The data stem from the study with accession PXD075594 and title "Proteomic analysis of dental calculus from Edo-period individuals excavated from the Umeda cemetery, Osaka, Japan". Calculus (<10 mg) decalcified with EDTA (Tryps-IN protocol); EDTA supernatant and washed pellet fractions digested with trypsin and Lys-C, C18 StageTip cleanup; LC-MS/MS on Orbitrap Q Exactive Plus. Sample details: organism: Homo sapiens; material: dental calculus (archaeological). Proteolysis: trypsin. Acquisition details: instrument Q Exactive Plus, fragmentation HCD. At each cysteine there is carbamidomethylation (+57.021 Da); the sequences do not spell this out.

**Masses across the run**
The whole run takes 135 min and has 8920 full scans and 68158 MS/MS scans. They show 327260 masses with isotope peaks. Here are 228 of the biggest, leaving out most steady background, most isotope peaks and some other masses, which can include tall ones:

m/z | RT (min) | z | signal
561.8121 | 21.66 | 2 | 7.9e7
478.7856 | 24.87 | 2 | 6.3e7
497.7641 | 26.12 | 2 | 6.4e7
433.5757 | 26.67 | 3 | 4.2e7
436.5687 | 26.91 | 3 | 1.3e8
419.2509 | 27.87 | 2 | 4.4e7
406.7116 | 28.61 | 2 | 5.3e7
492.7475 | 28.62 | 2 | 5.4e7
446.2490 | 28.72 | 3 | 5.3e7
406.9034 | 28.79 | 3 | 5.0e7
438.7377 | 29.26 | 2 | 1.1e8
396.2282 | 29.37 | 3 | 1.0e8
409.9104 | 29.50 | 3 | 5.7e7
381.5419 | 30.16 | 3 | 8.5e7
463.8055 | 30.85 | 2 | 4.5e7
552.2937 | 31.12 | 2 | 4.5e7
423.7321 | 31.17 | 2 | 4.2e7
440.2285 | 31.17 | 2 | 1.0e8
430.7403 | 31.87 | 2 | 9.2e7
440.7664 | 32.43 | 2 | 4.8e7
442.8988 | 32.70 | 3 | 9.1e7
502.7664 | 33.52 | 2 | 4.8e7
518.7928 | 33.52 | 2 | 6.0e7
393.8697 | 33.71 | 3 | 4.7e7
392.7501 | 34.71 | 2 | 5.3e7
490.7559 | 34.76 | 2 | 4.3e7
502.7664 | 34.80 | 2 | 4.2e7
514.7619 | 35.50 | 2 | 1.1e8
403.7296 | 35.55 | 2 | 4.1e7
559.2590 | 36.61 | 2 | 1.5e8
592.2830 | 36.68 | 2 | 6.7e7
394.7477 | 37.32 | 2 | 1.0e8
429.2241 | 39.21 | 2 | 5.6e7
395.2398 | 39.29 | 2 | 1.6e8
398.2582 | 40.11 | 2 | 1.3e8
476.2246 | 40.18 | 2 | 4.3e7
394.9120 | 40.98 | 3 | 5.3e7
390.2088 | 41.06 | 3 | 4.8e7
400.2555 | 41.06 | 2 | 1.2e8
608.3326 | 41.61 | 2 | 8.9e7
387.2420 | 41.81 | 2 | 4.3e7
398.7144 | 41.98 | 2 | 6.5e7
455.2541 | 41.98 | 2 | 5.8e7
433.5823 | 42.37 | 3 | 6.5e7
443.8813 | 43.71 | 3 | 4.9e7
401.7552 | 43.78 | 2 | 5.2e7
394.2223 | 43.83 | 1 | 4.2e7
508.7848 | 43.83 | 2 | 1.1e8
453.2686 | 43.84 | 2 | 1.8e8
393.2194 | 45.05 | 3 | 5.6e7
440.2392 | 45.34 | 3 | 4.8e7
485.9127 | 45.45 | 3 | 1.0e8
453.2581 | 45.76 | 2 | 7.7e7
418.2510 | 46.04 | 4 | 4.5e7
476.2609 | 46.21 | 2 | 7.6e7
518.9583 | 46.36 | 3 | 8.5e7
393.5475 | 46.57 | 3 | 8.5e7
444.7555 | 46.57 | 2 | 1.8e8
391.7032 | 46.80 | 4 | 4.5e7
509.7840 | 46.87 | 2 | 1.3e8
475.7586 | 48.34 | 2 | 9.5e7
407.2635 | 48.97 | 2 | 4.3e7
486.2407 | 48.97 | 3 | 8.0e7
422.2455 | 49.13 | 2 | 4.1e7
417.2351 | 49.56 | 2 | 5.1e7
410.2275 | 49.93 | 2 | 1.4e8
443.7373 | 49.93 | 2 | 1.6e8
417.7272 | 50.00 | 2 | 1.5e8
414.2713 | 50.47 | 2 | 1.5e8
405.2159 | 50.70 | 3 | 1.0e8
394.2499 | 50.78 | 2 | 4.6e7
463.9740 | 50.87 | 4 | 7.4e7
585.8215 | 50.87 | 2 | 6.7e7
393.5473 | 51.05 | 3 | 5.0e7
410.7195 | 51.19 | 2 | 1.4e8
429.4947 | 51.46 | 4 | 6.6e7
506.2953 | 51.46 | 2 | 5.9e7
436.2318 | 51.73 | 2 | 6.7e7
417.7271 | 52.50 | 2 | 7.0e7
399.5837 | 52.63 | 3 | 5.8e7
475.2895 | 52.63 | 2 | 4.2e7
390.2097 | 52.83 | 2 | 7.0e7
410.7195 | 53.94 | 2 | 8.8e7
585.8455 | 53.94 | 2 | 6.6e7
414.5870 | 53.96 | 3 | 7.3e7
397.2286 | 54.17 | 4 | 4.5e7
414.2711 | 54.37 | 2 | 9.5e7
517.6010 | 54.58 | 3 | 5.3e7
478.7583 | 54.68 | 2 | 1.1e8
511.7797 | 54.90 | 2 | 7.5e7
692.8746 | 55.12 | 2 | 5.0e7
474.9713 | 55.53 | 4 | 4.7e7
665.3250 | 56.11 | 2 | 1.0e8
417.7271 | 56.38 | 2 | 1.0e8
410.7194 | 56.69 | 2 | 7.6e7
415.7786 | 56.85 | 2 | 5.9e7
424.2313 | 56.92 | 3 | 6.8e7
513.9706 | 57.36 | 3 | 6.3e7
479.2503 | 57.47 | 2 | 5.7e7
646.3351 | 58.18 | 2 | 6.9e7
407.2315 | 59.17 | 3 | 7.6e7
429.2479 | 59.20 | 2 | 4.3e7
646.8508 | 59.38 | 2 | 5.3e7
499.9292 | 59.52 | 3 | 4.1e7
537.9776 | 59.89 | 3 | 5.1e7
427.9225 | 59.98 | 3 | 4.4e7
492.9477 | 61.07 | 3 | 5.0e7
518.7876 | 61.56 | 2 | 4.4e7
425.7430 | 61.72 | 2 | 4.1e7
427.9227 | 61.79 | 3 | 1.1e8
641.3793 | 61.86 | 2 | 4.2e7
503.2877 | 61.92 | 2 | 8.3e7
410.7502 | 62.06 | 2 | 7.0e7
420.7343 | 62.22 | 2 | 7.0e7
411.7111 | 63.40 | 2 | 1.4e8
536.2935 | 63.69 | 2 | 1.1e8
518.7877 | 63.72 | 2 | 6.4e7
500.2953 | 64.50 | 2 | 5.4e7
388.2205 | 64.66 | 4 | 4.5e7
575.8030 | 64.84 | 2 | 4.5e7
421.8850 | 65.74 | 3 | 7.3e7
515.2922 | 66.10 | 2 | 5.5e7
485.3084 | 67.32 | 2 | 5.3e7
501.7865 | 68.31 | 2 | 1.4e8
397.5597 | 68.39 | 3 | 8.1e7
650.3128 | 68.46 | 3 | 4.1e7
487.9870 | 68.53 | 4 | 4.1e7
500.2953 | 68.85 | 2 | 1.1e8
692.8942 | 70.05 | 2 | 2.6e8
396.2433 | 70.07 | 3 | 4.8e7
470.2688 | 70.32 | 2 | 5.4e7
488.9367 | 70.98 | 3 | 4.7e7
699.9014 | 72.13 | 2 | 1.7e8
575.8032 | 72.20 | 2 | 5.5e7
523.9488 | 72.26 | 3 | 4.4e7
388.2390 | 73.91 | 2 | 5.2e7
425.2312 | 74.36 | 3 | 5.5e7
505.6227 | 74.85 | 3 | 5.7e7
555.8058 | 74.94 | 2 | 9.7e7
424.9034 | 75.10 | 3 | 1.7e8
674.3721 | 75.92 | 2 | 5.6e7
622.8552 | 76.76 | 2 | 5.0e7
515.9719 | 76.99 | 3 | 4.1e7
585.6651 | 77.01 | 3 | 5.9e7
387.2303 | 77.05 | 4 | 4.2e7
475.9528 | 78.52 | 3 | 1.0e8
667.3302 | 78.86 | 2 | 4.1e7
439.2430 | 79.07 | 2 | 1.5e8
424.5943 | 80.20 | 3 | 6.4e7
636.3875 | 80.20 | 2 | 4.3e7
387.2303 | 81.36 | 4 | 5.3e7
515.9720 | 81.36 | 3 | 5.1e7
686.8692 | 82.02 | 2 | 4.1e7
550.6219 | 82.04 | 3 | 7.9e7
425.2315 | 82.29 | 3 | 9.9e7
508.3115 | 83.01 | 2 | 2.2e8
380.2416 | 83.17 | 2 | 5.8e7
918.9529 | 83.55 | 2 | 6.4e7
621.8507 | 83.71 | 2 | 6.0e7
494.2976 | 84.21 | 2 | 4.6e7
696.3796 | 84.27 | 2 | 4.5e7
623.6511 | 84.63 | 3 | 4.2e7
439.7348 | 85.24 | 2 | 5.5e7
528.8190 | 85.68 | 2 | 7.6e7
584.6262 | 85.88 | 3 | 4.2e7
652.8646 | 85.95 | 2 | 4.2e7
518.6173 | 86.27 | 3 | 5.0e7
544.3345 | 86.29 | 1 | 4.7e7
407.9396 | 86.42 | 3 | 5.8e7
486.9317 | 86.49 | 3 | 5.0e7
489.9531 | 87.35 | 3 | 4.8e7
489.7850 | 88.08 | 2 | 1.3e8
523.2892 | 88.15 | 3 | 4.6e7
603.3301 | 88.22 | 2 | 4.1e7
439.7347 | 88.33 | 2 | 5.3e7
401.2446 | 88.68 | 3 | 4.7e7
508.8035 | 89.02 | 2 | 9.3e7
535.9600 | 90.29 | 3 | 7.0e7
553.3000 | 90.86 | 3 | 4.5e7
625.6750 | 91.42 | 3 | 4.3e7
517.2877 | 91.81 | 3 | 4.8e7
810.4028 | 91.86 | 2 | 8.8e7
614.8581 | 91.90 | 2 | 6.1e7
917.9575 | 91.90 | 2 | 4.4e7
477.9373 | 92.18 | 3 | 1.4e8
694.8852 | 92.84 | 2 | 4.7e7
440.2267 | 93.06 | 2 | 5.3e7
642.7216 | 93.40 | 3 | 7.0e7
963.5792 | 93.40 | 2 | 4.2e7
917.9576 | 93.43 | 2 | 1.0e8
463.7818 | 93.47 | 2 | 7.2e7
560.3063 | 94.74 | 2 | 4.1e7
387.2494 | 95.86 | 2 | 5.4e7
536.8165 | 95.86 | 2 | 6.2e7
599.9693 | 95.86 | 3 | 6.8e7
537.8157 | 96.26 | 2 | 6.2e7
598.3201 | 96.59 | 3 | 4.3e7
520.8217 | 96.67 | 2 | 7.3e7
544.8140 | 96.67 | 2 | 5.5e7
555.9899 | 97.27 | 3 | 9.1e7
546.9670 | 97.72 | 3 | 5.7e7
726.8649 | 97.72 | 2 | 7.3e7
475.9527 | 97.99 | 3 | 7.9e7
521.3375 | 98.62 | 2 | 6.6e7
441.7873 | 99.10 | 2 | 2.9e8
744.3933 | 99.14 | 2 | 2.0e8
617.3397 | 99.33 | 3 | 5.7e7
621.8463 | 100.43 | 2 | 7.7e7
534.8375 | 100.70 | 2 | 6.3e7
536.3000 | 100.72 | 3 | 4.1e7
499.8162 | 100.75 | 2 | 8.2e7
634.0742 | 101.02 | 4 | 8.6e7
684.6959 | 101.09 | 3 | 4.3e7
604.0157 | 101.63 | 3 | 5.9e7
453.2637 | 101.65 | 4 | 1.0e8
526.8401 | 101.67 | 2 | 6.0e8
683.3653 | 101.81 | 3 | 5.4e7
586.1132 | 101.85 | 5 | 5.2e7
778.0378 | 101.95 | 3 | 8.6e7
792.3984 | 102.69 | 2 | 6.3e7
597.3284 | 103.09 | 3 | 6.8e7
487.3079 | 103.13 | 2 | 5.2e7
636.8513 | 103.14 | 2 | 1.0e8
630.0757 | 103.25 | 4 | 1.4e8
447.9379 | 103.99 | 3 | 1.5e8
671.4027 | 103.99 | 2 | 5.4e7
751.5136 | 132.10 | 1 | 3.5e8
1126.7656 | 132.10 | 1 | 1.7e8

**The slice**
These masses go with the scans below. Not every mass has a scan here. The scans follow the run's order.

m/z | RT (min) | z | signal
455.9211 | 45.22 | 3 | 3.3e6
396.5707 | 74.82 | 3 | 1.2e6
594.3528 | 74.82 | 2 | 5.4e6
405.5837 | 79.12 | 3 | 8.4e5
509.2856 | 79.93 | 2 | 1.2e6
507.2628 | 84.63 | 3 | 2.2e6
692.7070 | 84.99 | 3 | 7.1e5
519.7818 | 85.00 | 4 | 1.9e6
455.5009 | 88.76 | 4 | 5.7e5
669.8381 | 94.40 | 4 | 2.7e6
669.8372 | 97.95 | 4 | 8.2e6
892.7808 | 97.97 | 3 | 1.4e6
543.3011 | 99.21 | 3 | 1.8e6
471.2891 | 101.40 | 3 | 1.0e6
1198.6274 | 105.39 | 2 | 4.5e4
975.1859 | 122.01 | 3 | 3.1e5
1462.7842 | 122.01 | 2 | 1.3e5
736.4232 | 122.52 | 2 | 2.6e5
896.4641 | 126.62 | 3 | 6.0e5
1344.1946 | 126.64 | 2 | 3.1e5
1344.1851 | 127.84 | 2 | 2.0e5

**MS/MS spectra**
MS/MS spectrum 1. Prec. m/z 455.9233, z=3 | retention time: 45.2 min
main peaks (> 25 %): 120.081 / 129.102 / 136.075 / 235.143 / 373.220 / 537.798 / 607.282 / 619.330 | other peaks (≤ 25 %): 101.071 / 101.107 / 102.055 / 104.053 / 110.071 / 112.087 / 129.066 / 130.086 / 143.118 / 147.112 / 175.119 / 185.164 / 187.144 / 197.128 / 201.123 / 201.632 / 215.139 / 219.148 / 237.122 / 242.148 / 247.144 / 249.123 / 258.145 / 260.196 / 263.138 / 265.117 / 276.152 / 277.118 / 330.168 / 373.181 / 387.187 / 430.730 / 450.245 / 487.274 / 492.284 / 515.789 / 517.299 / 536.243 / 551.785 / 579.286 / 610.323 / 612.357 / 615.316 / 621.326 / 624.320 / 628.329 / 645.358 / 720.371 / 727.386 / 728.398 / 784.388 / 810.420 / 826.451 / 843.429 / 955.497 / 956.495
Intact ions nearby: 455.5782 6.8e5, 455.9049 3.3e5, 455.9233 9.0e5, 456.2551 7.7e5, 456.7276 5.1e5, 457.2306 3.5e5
Assigned peaks: 101.107 a1, 102.055 E immonium, 112.087 R-NH3 immonium, 136.075 Y immonium, 175.119 y1, 201.632 y3++, 330.168 internal-TLD, 373.220 y6++, 430.730 y7++, 450.245 precursor-NH3+++, 487.274 y8++, 537.798 y9++, 610.323 y10-H2O++, 615.316 y5-NH3, 619.330 y10++, 621.326 b5, 728.398 y6-NH3, 843.429 y7-NH3
Call: KYTLDLTERAR [90%]

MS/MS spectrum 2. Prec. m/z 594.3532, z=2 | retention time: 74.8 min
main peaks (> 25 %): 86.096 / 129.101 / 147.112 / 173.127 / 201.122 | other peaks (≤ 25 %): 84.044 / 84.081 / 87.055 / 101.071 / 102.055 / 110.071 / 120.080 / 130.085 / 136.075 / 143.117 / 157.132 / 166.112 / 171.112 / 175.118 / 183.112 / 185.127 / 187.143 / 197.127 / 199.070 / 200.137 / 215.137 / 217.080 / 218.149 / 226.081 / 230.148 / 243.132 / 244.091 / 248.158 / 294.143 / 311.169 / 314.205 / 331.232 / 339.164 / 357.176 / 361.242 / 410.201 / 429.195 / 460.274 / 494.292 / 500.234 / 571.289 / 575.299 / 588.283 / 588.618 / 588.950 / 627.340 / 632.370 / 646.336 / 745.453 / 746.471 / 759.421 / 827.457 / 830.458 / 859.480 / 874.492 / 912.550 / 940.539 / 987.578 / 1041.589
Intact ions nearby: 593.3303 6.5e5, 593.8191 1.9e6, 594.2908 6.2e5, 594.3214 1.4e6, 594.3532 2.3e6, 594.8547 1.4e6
Assigned peaks: 84.044 E-H2O immonium, 84.081 K-NH3 immonium, 86.096 L/I immonium, 102.055 E immonium, 129.101 y1-H2O, 130.085 y1-NH3, 147.112 y1, 173.127 a2, 183.112 b2-H2O, 187.143 internal-IT-CO, 197.127 internal-IT-H2O, 201.122 b2, 215.137 internal-IT, 230.148 y2-H2O, 243.132 internal-IE, 248.158 y2, 314.205 b3, 361.242 y3, 494.292 y8++, 632.370 y5, 745.453 y6, 827.457 b7, 874.492 y7, 912.550 a8, 940.539 b8, 987.578 y8, 1041.589 b9
Call: SIIELRDITK [99%]

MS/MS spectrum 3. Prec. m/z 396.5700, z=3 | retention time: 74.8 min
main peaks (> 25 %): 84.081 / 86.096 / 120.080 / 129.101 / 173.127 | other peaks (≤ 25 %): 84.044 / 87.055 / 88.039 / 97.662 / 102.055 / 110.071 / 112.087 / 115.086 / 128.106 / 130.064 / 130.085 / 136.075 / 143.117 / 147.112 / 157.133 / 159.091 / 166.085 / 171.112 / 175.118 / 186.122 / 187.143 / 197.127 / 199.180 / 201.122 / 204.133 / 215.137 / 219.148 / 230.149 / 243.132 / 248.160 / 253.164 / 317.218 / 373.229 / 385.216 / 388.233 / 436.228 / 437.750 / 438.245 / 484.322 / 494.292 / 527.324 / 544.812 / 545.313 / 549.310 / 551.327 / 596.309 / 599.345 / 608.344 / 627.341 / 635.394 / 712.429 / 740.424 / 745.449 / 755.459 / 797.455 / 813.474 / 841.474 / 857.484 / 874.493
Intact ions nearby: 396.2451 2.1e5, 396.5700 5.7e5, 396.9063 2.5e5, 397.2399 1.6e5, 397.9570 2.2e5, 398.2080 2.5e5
Same neutral mass as scan 2, in a different charge state and at about the same time. Recurring here: scan 2's b2, y1, y2, y6, y7 and y8++.
Assigned peaks: 84.044 E-H2O immonium, 84.081 K-NH3 immonium, 86.096 L/I immonium, 88.039 D immonium, 102.055 E immonium, 112.087 R-NH3 immonium, 129.101 y1-H2O, 130.085 y1-NH3, 147.112 y1, 173.127 a2, 187.143 internal-IT-CO, 197.127 internal-IT-H2O, 201.122 b2, 215.137 internal-IT, 230.149 y2-H2O, 243.132 internal-IE, 248.160 y2, 373.229 y6++, 385.216 internal-LRD, 437.750 y7++, 494.292 y8++, 712.429 b6, 745.449 y6, 874.493 y7
Call: SIIELRDITK [99%]

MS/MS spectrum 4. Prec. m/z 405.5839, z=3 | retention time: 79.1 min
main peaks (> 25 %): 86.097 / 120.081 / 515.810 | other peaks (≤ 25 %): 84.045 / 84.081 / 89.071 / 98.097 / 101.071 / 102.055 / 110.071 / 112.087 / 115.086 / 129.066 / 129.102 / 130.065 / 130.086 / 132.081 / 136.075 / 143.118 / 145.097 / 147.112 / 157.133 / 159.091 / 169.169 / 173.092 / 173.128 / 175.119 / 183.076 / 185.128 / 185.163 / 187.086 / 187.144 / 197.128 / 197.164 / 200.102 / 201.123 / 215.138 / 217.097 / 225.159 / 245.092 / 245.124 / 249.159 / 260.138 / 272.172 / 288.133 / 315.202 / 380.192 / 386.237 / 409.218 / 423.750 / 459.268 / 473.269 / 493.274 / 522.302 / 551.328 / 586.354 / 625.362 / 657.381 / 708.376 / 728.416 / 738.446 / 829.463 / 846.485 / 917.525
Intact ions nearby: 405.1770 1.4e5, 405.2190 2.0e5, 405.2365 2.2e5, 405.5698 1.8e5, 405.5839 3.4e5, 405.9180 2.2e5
Assigned peaks: 86.097 L/I immonium, 112.087 R-NH3 immonium, 120.081 F immonium, 145.097 internal-AT-CO, 157.133 a2, 173.092 internal-AT, 175.119 y1, 185.128 b2, 272.172 y2, 423.750 y7++, 459.268 y8++, 515.810 y9++, 551.328 y10++, 657.381 y5-NH3, 728.416 y6-NH3, 829.463 y7-NH3, 846.485 y7, 917.525 y8
Call: LALATAFVRPR [99%]

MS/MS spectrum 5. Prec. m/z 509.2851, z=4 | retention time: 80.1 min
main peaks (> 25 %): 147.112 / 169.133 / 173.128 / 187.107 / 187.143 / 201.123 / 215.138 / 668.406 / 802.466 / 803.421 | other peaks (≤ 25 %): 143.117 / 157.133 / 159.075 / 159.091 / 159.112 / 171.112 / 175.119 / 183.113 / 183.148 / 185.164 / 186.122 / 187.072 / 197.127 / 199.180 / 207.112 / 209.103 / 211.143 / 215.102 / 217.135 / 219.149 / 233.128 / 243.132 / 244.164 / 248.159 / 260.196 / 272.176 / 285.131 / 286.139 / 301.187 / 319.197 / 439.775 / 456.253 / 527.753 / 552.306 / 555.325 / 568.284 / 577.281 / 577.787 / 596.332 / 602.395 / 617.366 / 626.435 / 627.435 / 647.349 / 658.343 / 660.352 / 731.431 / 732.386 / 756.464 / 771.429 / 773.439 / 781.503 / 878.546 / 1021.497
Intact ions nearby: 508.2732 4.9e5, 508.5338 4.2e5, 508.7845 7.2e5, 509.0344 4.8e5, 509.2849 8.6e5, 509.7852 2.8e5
Assigned peaks: 147.112 y1, 159.091 W immonium, 248.159 y2, 301.187 y3-H2O, 319.197 y3, 439.775 y8++, 456.253 y4, 527.753 b8++, 555.325 y5, 568.284 b9-H2O++, 577.281 b9++, 577.787 b9++ isotope, 668.406 y6, 878.546 y8
Call: M(ox)KKWEYATVPLLVHATK with an M+3 precursor [98%]

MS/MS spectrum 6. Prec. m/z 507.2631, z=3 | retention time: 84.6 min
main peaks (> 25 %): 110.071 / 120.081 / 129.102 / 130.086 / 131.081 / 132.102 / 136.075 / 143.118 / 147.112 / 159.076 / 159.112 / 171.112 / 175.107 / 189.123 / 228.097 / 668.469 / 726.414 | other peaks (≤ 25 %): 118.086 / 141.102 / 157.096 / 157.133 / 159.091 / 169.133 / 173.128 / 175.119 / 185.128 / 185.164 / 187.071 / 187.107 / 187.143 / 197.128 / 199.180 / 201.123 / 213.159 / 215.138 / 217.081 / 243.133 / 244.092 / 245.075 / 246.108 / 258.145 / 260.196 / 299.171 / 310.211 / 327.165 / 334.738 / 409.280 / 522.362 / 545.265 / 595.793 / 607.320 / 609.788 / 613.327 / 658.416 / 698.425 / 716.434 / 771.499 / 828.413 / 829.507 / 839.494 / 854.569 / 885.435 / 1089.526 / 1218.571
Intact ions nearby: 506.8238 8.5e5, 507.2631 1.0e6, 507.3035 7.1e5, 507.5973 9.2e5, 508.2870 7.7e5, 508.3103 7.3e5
Assigned peaks: 120.081 F immonium, 132.102 y1, 171.112 y2-H2O, 189.123 y2, 545.265 b10++, 609.788 b11++, 828.413 b7, 1089.526 b10, 1218.571 b11
Call: KRLEEGDFGGELGL [90%]

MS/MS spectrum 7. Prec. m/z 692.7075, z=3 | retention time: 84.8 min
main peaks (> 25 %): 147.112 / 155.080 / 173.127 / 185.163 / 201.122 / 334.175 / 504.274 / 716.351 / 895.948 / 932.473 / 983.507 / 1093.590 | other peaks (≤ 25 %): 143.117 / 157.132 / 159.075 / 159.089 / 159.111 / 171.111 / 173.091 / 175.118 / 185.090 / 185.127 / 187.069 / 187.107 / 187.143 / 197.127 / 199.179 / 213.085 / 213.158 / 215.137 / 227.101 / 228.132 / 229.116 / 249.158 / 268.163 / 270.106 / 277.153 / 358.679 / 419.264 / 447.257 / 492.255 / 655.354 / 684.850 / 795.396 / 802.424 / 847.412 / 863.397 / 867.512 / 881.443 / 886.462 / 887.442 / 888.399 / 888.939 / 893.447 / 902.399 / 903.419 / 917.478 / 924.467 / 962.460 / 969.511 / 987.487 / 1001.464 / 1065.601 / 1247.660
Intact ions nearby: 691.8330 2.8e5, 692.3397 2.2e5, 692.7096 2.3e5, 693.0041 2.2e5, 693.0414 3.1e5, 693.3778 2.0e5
Assigned peaks: 175.118 y1, 185.163 a2, 213.158 b2, 268.163 internal-PGL, 358.679 y6++, 492.255 y9++, 504.274 y4, 716.351 y6, 886.462 y8, 932.473 y17++, 983.507 y9, 1065.601 a10, 1093.590 b10, 1247.660 b12
Call: VIAQLRGEPEPGLPDVTER [90%]

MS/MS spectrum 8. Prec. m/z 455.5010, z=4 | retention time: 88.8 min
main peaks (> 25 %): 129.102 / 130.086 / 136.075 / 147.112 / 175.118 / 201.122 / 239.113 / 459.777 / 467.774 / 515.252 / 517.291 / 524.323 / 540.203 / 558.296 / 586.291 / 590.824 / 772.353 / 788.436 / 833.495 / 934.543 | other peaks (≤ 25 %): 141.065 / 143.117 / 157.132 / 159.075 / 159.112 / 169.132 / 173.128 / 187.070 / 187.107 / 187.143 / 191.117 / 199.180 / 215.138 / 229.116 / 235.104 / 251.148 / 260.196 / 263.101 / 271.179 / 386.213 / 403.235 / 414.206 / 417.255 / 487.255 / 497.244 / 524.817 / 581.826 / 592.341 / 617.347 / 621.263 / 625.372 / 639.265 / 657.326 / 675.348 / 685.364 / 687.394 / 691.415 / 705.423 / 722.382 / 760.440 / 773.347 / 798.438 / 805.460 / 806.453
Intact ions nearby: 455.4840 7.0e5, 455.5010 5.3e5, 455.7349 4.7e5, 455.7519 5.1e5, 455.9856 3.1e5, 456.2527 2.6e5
Assigned peaks: 129.102 y1-H2O, 130.086 y1-NH3, 147.112 y1, 260.196 y2, 386.213 a4, 414.206 b4, 417.255 y8++, 467.774 y9++, 497.244 b5-H2O, 515.252 b5, 524.323 y10++, 558.296 b17+++, 581.826 y11++, 586.291 b6, 617.347 y12++, 657.326 b7, 772.353 b8, 833.495 y8, 934.543 y9
Call: ARGETAADITGAARAFLK [99%]

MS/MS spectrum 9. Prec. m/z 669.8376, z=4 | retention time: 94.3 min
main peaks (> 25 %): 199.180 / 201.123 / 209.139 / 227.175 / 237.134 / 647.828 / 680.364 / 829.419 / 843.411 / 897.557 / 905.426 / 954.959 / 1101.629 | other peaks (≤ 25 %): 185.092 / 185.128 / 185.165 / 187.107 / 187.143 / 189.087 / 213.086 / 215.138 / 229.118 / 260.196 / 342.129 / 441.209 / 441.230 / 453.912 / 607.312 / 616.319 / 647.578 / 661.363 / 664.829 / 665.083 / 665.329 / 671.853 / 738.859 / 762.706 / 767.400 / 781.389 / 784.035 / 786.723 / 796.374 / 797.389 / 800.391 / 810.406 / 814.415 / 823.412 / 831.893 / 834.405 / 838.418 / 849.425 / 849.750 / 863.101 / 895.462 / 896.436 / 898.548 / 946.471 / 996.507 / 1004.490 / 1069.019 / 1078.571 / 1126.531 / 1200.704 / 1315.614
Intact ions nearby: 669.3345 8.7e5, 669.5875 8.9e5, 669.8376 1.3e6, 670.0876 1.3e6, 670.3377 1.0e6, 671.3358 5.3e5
Assigned peaks: 199.180 a2, 227.175 b2, 342.129 internal-PDE, 665.329 precursor-H2O++++, 738.859 y12++, 796.374 y13++, 831.893 y14++, 905.426 y15++, 954.959 y16++, 1004.490 y17++, 1069.019 y18++, 1126.531 y19++
Call: LLTPDEVVFADGSREEWDRVSQK [90%]

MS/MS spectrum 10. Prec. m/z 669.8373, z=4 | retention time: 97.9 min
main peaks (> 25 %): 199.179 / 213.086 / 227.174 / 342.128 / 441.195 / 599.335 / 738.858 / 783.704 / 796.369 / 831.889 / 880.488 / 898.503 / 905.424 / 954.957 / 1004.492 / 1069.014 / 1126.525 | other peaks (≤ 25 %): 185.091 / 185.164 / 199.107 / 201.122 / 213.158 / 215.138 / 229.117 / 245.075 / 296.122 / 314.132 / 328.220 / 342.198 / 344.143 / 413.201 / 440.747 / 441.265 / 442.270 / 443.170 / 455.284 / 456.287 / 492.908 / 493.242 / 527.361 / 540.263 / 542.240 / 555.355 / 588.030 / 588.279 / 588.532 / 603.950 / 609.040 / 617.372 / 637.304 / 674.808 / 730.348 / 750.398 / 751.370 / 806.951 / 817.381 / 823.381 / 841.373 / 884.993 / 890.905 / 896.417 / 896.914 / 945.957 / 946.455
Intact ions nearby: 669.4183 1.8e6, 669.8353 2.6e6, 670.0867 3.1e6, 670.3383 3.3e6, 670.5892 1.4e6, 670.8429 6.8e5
Same precursor as scan 9, but 4 min later. Recurring here: scan 9's y12++, y13++, y14++, y15++, y16++, y17++, y18++ and y19++.
Assigned peaks: 185.091 internal-PD-CO, 199.107 internal-TP, 199.179 a2, 201.122 internal-EV-CO, 213.086 internal-PD, 215.138 internal-LT, 227.174 b2, 229.117 internal-EV, 245.075 internal-DE, 296.122 internal-TPD-H2O, 314.132 internal-TPD, 328.220 b3, 342.128 internal-PDE, 344.143 internal-DEV, 441.195 internal-PDEV, 492.908 y12+++, 493.242 y12+++ isotope, 540.263 internal-PDEVV, 588.030 y20++++, 588.279 y20++++ isotope, 588.532 y20++++ 2nd isotope, 603.950 y15+++, 617.372 y5, 730.348 y12-NH3++, 738.858 y12++, 750.398 b7-H2O, 783.704 y20+++, 796.369 y13++, 817.381 y21+++, 823.381 y14-NH3++, 831.889 y14++, 896.417 y15-H2O++, 896.914 y15-NH3++, 905.424 y15++, 945.957 y16-H2O++, 946.455 y16-H2O++ isotope, 954.957 y16++, 1004.492 y17++, 1069.014 y18++, 1126.525 y19++
Call: LLTPDEVVFADGSREEWDRVSQK [99%]

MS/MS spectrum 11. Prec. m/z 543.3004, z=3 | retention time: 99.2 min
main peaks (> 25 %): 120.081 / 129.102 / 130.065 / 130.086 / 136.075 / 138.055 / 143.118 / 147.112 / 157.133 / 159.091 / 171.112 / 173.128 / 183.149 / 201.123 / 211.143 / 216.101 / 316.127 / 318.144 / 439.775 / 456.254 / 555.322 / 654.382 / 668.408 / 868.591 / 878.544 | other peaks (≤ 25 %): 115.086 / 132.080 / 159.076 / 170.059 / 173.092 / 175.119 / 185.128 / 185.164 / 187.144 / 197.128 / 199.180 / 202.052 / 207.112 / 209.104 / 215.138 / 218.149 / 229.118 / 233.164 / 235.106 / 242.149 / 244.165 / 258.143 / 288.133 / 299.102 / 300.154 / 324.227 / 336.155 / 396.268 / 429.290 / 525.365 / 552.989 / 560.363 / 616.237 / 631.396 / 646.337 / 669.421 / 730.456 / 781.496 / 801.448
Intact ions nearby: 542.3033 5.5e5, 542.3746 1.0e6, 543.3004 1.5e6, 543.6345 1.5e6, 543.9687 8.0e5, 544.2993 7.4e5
Assigned peaks: 129.102 y1-H2O, 130.086 y1-NH3, 136.075 Y immonium, 147.112 y1, 159.091 W immonium, 288.133 a2, 316.127 b2, 318.144 internal-YAT-H2O, 324.227 internal-PLL, 336.155 internal-YAT, 439.775 y8++, 456.254 y4, 555.322 y5, 646.337 b11-H2O++, 668.408 y6, 781.496 y7, 878.544 y8
Call: WEYATVPLLVHATK [98%]

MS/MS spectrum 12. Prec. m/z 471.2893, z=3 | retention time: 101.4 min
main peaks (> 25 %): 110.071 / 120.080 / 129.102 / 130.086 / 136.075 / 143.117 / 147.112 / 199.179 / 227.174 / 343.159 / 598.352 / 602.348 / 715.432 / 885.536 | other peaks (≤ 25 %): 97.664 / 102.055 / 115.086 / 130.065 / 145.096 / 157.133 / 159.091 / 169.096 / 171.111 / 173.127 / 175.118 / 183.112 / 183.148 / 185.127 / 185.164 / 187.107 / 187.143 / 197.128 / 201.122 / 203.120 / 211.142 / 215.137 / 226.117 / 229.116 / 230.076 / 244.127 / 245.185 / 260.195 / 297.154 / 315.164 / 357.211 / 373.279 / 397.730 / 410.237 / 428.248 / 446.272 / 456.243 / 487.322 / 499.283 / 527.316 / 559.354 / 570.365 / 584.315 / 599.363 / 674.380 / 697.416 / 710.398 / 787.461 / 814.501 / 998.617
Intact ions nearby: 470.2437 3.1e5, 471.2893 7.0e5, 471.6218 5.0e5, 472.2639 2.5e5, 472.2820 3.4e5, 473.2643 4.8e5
Assigned peaks: 129.102 y1-H2O, 130.086 y1-NH3, 143.117 a2, 147.112 y1, 171.111 b2, 187.143 y3++, 260.195 y2, 315.164 internal-ADK, 343.159 internal-IDN, 357.211 internal-DKL, 373.279 y3, 428.248 internal-ADKL, 456.243 internal-IDNL, 487.322 y4, 527.316 b5, 598.352 b6, 602.348 y5, 697.416 b7, 715.432 y6, 814.501 y7, 885.536 y8, 998.617 y9
Call: VADKLAVIDNLLK [99%]

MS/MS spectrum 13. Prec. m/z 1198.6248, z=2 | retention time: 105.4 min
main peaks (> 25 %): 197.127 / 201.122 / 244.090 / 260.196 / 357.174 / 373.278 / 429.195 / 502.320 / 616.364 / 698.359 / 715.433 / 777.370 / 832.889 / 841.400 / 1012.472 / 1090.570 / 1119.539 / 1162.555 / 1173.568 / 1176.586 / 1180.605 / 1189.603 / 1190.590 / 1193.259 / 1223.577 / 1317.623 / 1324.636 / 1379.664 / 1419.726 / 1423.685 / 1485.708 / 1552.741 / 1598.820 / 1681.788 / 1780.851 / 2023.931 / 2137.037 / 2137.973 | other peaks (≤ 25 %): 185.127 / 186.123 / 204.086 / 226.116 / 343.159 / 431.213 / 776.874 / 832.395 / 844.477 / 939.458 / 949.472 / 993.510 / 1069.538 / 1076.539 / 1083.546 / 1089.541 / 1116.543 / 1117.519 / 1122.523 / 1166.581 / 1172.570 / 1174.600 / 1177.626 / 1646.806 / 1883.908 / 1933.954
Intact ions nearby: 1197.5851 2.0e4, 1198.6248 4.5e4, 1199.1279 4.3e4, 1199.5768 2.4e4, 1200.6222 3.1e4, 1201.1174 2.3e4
Assigned peaks: 201.122 internal-TV, 244.090 internal-NE, 260.196 y2, 343.159 internal-EVN, 357.174 internal-NEI, 373.278 y3, 431.213 b4, 502.320 y4, 616.364 y5, 715.433 y6, 776.874 b14++, 777.370 b14++ isotope, 832.395 b15-H2O++, 832.889 b15-NH3++, 841.400 b15++, 844.477 y7, 993.510 b9, 1012.472 b18++, 1090.570 y19++, 1116.543 b20-H2O++, 1122.523 b10, 1189.603 precursor-H2O++, 1223.577 b11, 1324.636 b12, 1423.685 b13, 1552.741 b14, 1681.788 b15, 1780.851 b16, 2023.931 b18, 2137.037 b19
Call: TDLTFTASRETTVEEVNEILK [90%]

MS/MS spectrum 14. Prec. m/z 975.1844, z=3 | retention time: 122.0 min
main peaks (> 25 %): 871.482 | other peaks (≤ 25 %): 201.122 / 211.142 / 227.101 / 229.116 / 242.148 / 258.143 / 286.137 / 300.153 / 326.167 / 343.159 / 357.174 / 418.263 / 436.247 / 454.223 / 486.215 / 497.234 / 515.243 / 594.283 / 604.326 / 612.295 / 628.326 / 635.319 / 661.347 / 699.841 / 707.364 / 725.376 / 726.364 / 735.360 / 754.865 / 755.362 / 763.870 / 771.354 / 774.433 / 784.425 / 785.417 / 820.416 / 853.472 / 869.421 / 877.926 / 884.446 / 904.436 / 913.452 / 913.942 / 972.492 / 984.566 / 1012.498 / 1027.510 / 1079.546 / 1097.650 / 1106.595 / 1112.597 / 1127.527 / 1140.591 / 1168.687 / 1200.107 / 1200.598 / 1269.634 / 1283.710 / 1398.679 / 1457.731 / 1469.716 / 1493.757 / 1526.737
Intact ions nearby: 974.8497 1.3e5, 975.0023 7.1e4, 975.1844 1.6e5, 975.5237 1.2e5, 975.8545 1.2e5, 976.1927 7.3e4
Assigned peaks: 201.122 y4-NH3++, 211.142 internal-IP, 229.116 internal-ID, 242.148 internal-QI, 258.143 b3, 286.137 internal-GID, 300.153 internal-GLE, 357.174 internal-ENL, 418.263 y4, 436.247 y9++, 486.215 internal-ENLE, 497.234 b5-H2O, 515.243 b5, 604.326 y6, 628.326 b6, 635.319 b11++, 661.347 y7, 699.841 b12++, 735.360 b13++, 754.865 b14-H2O++, 755.362 b14-NH3++, 763.870 b14++, 774.433 y8, 784.425 b7, 820.416 b15++, 853.472 y9-H2O, 869.421 b16-NH3++, 871.482 y9, 877.926 b16++, 904.436 b17-H2O++, 913.452 b17++, 984.566 y10, 1027.510 b9, 1097.650 y11, 1112.597 a10, 1140.591 b10, 1168.687 y12, 1269.634 b11, 1283.710 y13, 1398.679 b12, 1469.716 b13, 1526.737 b14
Call: SGLEQIRENLEEAGIDALIPIGGEGTLK with an M+1 precursor [99%]

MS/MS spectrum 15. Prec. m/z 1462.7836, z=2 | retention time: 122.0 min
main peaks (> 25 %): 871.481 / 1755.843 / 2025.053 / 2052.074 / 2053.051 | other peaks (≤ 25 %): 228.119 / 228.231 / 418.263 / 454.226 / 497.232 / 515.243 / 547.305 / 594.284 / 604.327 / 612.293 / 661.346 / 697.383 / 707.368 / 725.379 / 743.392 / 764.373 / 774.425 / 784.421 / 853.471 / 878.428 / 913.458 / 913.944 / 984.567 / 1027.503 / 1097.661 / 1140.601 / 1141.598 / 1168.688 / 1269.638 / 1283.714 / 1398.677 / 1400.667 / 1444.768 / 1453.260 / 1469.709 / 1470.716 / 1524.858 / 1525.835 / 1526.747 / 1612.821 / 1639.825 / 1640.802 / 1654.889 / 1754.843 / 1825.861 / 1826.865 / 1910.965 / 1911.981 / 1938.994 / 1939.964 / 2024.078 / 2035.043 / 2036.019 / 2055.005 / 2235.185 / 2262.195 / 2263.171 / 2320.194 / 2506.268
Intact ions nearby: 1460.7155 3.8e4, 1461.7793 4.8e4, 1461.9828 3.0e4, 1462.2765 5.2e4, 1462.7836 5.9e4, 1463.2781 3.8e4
Assigned peaks: 418.263 y4, 454.226 internal-PIGGE, 497.232 b5-H2O, 515.243 b5, 547.305 y5, 604.327 y6, 661.346 y7, 774.425 y8, 784.421 b7, 853.471 y9-H2O, 871.481 y9, 913.458 b8, 984.567 y10, 1027.503 b9, 1097.661 y11, 1140.601 b10, 1141.598 b10 isotope, 1168.688 y12, 1269.638 b11, 1283.714 y13, 1398.677 b12, 1453.260 precursor-NH3++, 1469.709 b13, 1470.716 b13 isotope, 1524.858 y16, 1526.747 b14, 1639.825 b15, 1754.843 b16, 1755.843 b16 isotope, 1825.861 b17, 1826.865 b17 isotope, 1910.965 a18, 1911.981 a18 isotope, 1938.994 b18, 2035.043 b19-NH3, 2052.074 b19, 2262.195 b21
Call: SGLEQIRENLEEAGIDALIPIGGEGTLK with an M+2 precursor [99%]

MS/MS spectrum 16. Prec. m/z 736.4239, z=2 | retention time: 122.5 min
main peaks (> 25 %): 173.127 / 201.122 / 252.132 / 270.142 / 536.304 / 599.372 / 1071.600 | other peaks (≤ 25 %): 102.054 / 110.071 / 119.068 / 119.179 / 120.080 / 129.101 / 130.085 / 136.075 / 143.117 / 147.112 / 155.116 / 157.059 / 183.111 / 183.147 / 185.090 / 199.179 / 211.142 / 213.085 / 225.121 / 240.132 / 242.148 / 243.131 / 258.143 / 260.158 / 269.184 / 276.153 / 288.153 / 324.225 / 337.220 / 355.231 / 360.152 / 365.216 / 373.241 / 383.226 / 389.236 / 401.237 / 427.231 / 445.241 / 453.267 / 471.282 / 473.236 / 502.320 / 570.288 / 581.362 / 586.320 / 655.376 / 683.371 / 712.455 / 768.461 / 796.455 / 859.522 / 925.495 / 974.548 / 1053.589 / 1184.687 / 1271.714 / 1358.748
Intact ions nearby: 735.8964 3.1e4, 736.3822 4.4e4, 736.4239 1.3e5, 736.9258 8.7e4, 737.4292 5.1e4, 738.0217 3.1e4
Assigned peaks: 102.054 E immonium, 120.080 F immonium, 129.101 y1-H2O, 130.085 y1-NH3, 147.112 y1, 173.127 a2, 183.111 b2-H2O, 183.147 internal-LP-CO, 185.090 internal-PD-CO, 201.122 b2, 211.142 internal-LP, 213.085 internal-PD, 225.121 internal-LE-H2O, 243.131 internal-LE, 258.143 y2-H2O, 260.158 a3, 270.142 b3-H2O, 276.153 y2, 288.153 b3, 324.225 internal-LPL, 360.152 internal-PDF, 373.241 a4, 383.226 b4-H2O, 389.236 y3, 401.237 b4, 453.267 internal-PLLE, 473.236 internal-LPDF, 502.320 y4, 536.304 y9++, 570.288 internal-PDFLP, 581.362 y5-H2O, 599.372 y5, 683.371 internal-PDFLPL, 712.455 y6, 859.522 y7, 974.548 y8, 1053.589 y9-H2O, 1071.600 y9, 1184.687 y10, 1271.714 y11, 1358.748 y12
Call: ISSLPDFLPLLEK [99%]

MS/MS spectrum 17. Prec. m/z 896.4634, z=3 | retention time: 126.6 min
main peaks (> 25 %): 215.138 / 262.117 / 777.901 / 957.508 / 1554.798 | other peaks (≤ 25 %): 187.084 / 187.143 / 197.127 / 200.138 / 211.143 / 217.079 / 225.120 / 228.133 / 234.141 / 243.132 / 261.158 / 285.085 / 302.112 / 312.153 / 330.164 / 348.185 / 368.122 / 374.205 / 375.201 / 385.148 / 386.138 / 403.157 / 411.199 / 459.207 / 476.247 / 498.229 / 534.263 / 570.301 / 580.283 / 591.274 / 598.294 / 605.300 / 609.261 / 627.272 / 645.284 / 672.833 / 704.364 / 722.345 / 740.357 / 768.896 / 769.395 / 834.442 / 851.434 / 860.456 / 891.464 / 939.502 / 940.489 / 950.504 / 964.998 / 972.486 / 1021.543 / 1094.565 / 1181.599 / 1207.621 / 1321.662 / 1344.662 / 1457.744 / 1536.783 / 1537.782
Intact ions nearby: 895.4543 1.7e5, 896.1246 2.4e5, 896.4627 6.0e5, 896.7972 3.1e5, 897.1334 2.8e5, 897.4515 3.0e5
Assigned peaks: 200.138 internal-NI-CO, 211.143 internal-IP, 215.138 a2, 217.079 internal-DT, 225.120 b2-H2O, 228.133 internal-NI, 234.141 y2, 243.132 b2, 261.158 internal-LF, 262.117 internal-FN, 302.112 internal-WD, 312.153 internal-DTL-H2O, 330.164 internal-DTL, 348.185 y3, 374.205 internal-PLY, 375.201 internal-LFN, 385.148 internal-WDT-H2O, 403.157 internal-WDT, 411.199 b3-H2O, 476.247 internal-TLFN, 534.263 y4, 598.294 internal-PLYSH, 605.300 y5, 627.272 b5-H2O, 645.284 b5, 672.833 y12++, 704.364 y6, 740.357 b6-H2O, 768.896 y14-H2O++, 769.395 y14-NH3++, 777.901 y14++, 834.442 y15++, 860.456 y8, 891.464 y16++, 939.502 y9-H2O, 940.489 y9-NH3, 957.508 y9, 964.998 y17++, 1021.543 y18++, 1094.565 y10, 1181.599 y11, 1344.662 y12, 1457.744 y13, 1536.783 y14-H2O, 1537.782 y14-NH3, 1554.798 y14
Call: ELWDTLFNIPLYSHPGVVAWNSK with an M+1 precursor [99%]

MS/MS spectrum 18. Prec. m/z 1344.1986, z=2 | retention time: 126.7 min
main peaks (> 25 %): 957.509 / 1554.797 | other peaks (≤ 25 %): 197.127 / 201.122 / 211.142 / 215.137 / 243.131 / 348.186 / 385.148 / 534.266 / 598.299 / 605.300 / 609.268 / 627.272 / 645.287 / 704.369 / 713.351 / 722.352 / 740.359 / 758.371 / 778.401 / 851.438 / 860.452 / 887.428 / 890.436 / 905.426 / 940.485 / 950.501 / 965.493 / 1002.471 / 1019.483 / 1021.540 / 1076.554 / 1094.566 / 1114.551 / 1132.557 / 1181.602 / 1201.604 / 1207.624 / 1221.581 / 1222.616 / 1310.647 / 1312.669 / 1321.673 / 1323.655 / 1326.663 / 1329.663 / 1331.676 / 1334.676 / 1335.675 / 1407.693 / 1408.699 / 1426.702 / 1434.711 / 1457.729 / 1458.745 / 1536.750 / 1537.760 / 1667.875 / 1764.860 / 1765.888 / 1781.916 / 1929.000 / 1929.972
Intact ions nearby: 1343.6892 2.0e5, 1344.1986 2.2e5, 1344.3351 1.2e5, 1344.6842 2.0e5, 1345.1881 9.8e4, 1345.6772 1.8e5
Assigned peaks: 211.142 internal-IP, 215.137 a2, 243.131 b2, 348.186 y3, 534.266 y4, 598.299 internal-PLYSH, 605.300 y5, 627.272 b5-H2O, 645.287 b5, 704.369 y6, 740.359 b6-H2O, 758.371 b6, 860.452 y8, 887.428 b7-H2O, 905.426 b7, 940.485 y9-NH3, 957.509 y9, 1002.471 b8-NH3, 1019.483 b8, 1021.540 y18++, 1076.554 y10-H2O, 1094.566 y10, 1114.551 b9-H2O, 1132.557 b9, 1181.602 y11, 1222.616 y21++, 1326.663 y12-H2O, 1334.676 precursor-H2O++, 1457.729 y13, 1458.745 y13 isotope, 1537.760 y14-NH3, 1554.797 y14, 1667.875 y15, 1781.916 y16, 1929.000 y17
Call: ELWDTLFNIPLYSHPGVVAWNSK with an M+1 precursor [90%]

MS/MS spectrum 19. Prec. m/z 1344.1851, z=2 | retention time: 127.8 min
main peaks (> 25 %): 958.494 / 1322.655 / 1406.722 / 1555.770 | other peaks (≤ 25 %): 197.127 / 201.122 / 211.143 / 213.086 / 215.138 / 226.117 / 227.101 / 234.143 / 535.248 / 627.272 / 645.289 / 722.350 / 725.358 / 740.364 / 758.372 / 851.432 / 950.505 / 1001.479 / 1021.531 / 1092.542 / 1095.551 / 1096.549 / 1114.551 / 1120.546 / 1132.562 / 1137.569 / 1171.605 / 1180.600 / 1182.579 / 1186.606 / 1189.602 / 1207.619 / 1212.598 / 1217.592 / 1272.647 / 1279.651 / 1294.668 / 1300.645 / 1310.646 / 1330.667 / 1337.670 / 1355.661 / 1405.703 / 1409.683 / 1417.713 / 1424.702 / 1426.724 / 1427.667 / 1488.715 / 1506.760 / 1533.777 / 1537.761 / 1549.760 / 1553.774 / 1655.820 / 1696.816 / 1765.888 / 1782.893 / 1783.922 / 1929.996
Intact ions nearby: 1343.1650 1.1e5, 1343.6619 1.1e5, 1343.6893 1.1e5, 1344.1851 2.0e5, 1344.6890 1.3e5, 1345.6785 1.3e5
Assigned peaks: 215.138 a2, 234.143 y2, 535.248 y4, 627.272 b5-H2O, 645.289 b5, 740.364 b6-H2O, 758.372 b6, 958.494 y9, 1001.479 b8-H2O, 1095.551 y10, 1096.549 y10 isotope, 1114.551 b9-H2O, 1132.562 b9, 1182.579 y11, 1212.598 b10-NH3, 1279.651 y22++, 1488.715 b12-NH3, 1537.761 y14-H2O, 1555.770 y14, 1765.888 y16-NH3, 1782.893 y16, 1929.996 y17
Call: ELWDTLFNIPLYSHPGVVAWN(deam)SK [85%]

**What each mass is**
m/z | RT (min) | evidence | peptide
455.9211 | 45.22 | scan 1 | KYTLDLTERAR
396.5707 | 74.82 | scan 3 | SIIELRDITK
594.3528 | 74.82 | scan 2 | SIIELRDITK
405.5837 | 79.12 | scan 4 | LALATAFVRPR
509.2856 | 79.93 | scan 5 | M(ox)KKWEYATVPLLVHATK with an M+3 precursor
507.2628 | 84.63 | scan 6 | KRLEEGDFGGELGL
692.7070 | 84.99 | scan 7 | VIAQLRGEPEPGLPDVTER
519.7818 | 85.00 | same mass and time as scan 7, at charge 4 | VIAQLRGEPEPGLPDVTER
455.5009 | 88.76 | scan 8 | ARGETAADITGAARAFLK
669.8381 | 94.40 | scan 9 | LLTPDEVVFADGSREEWDRVSQK
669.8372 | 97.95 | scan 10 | LLTPDEVVFADGSREEWDRVSQK
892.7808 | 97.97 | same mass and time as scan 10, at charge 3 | LLTPDEVVFADGSREEWDRVSQK
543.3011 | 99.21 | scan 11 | WEYATVPLLVHATK
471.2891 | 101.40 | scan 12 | VADKLAVIDNLLK
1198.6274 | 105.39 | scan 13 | TDLTFTASRETTVEEVNEILK
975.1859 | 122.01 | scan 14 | SGLEQIRENLEEAGIDALIPIGGEGTLK with an M+1 precursor
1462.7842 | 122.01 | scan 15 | SGLEQIRENLEEAGIDALIPIGGEGTLK with an M+2 precursor
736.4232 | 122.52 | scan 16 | ISSLPDFLPLLEK
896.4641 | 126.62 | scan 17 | ELWDTLFNIPLYSHPGVVAWNSK with an M+1 precursor
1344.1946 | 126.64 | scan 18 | ELWDTLFNIPLYSHPGVVAWNSK with an M+1 precursor
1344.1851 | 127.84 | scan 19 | ELWDTLFNIPLYSHPGVVAWN(deam)SK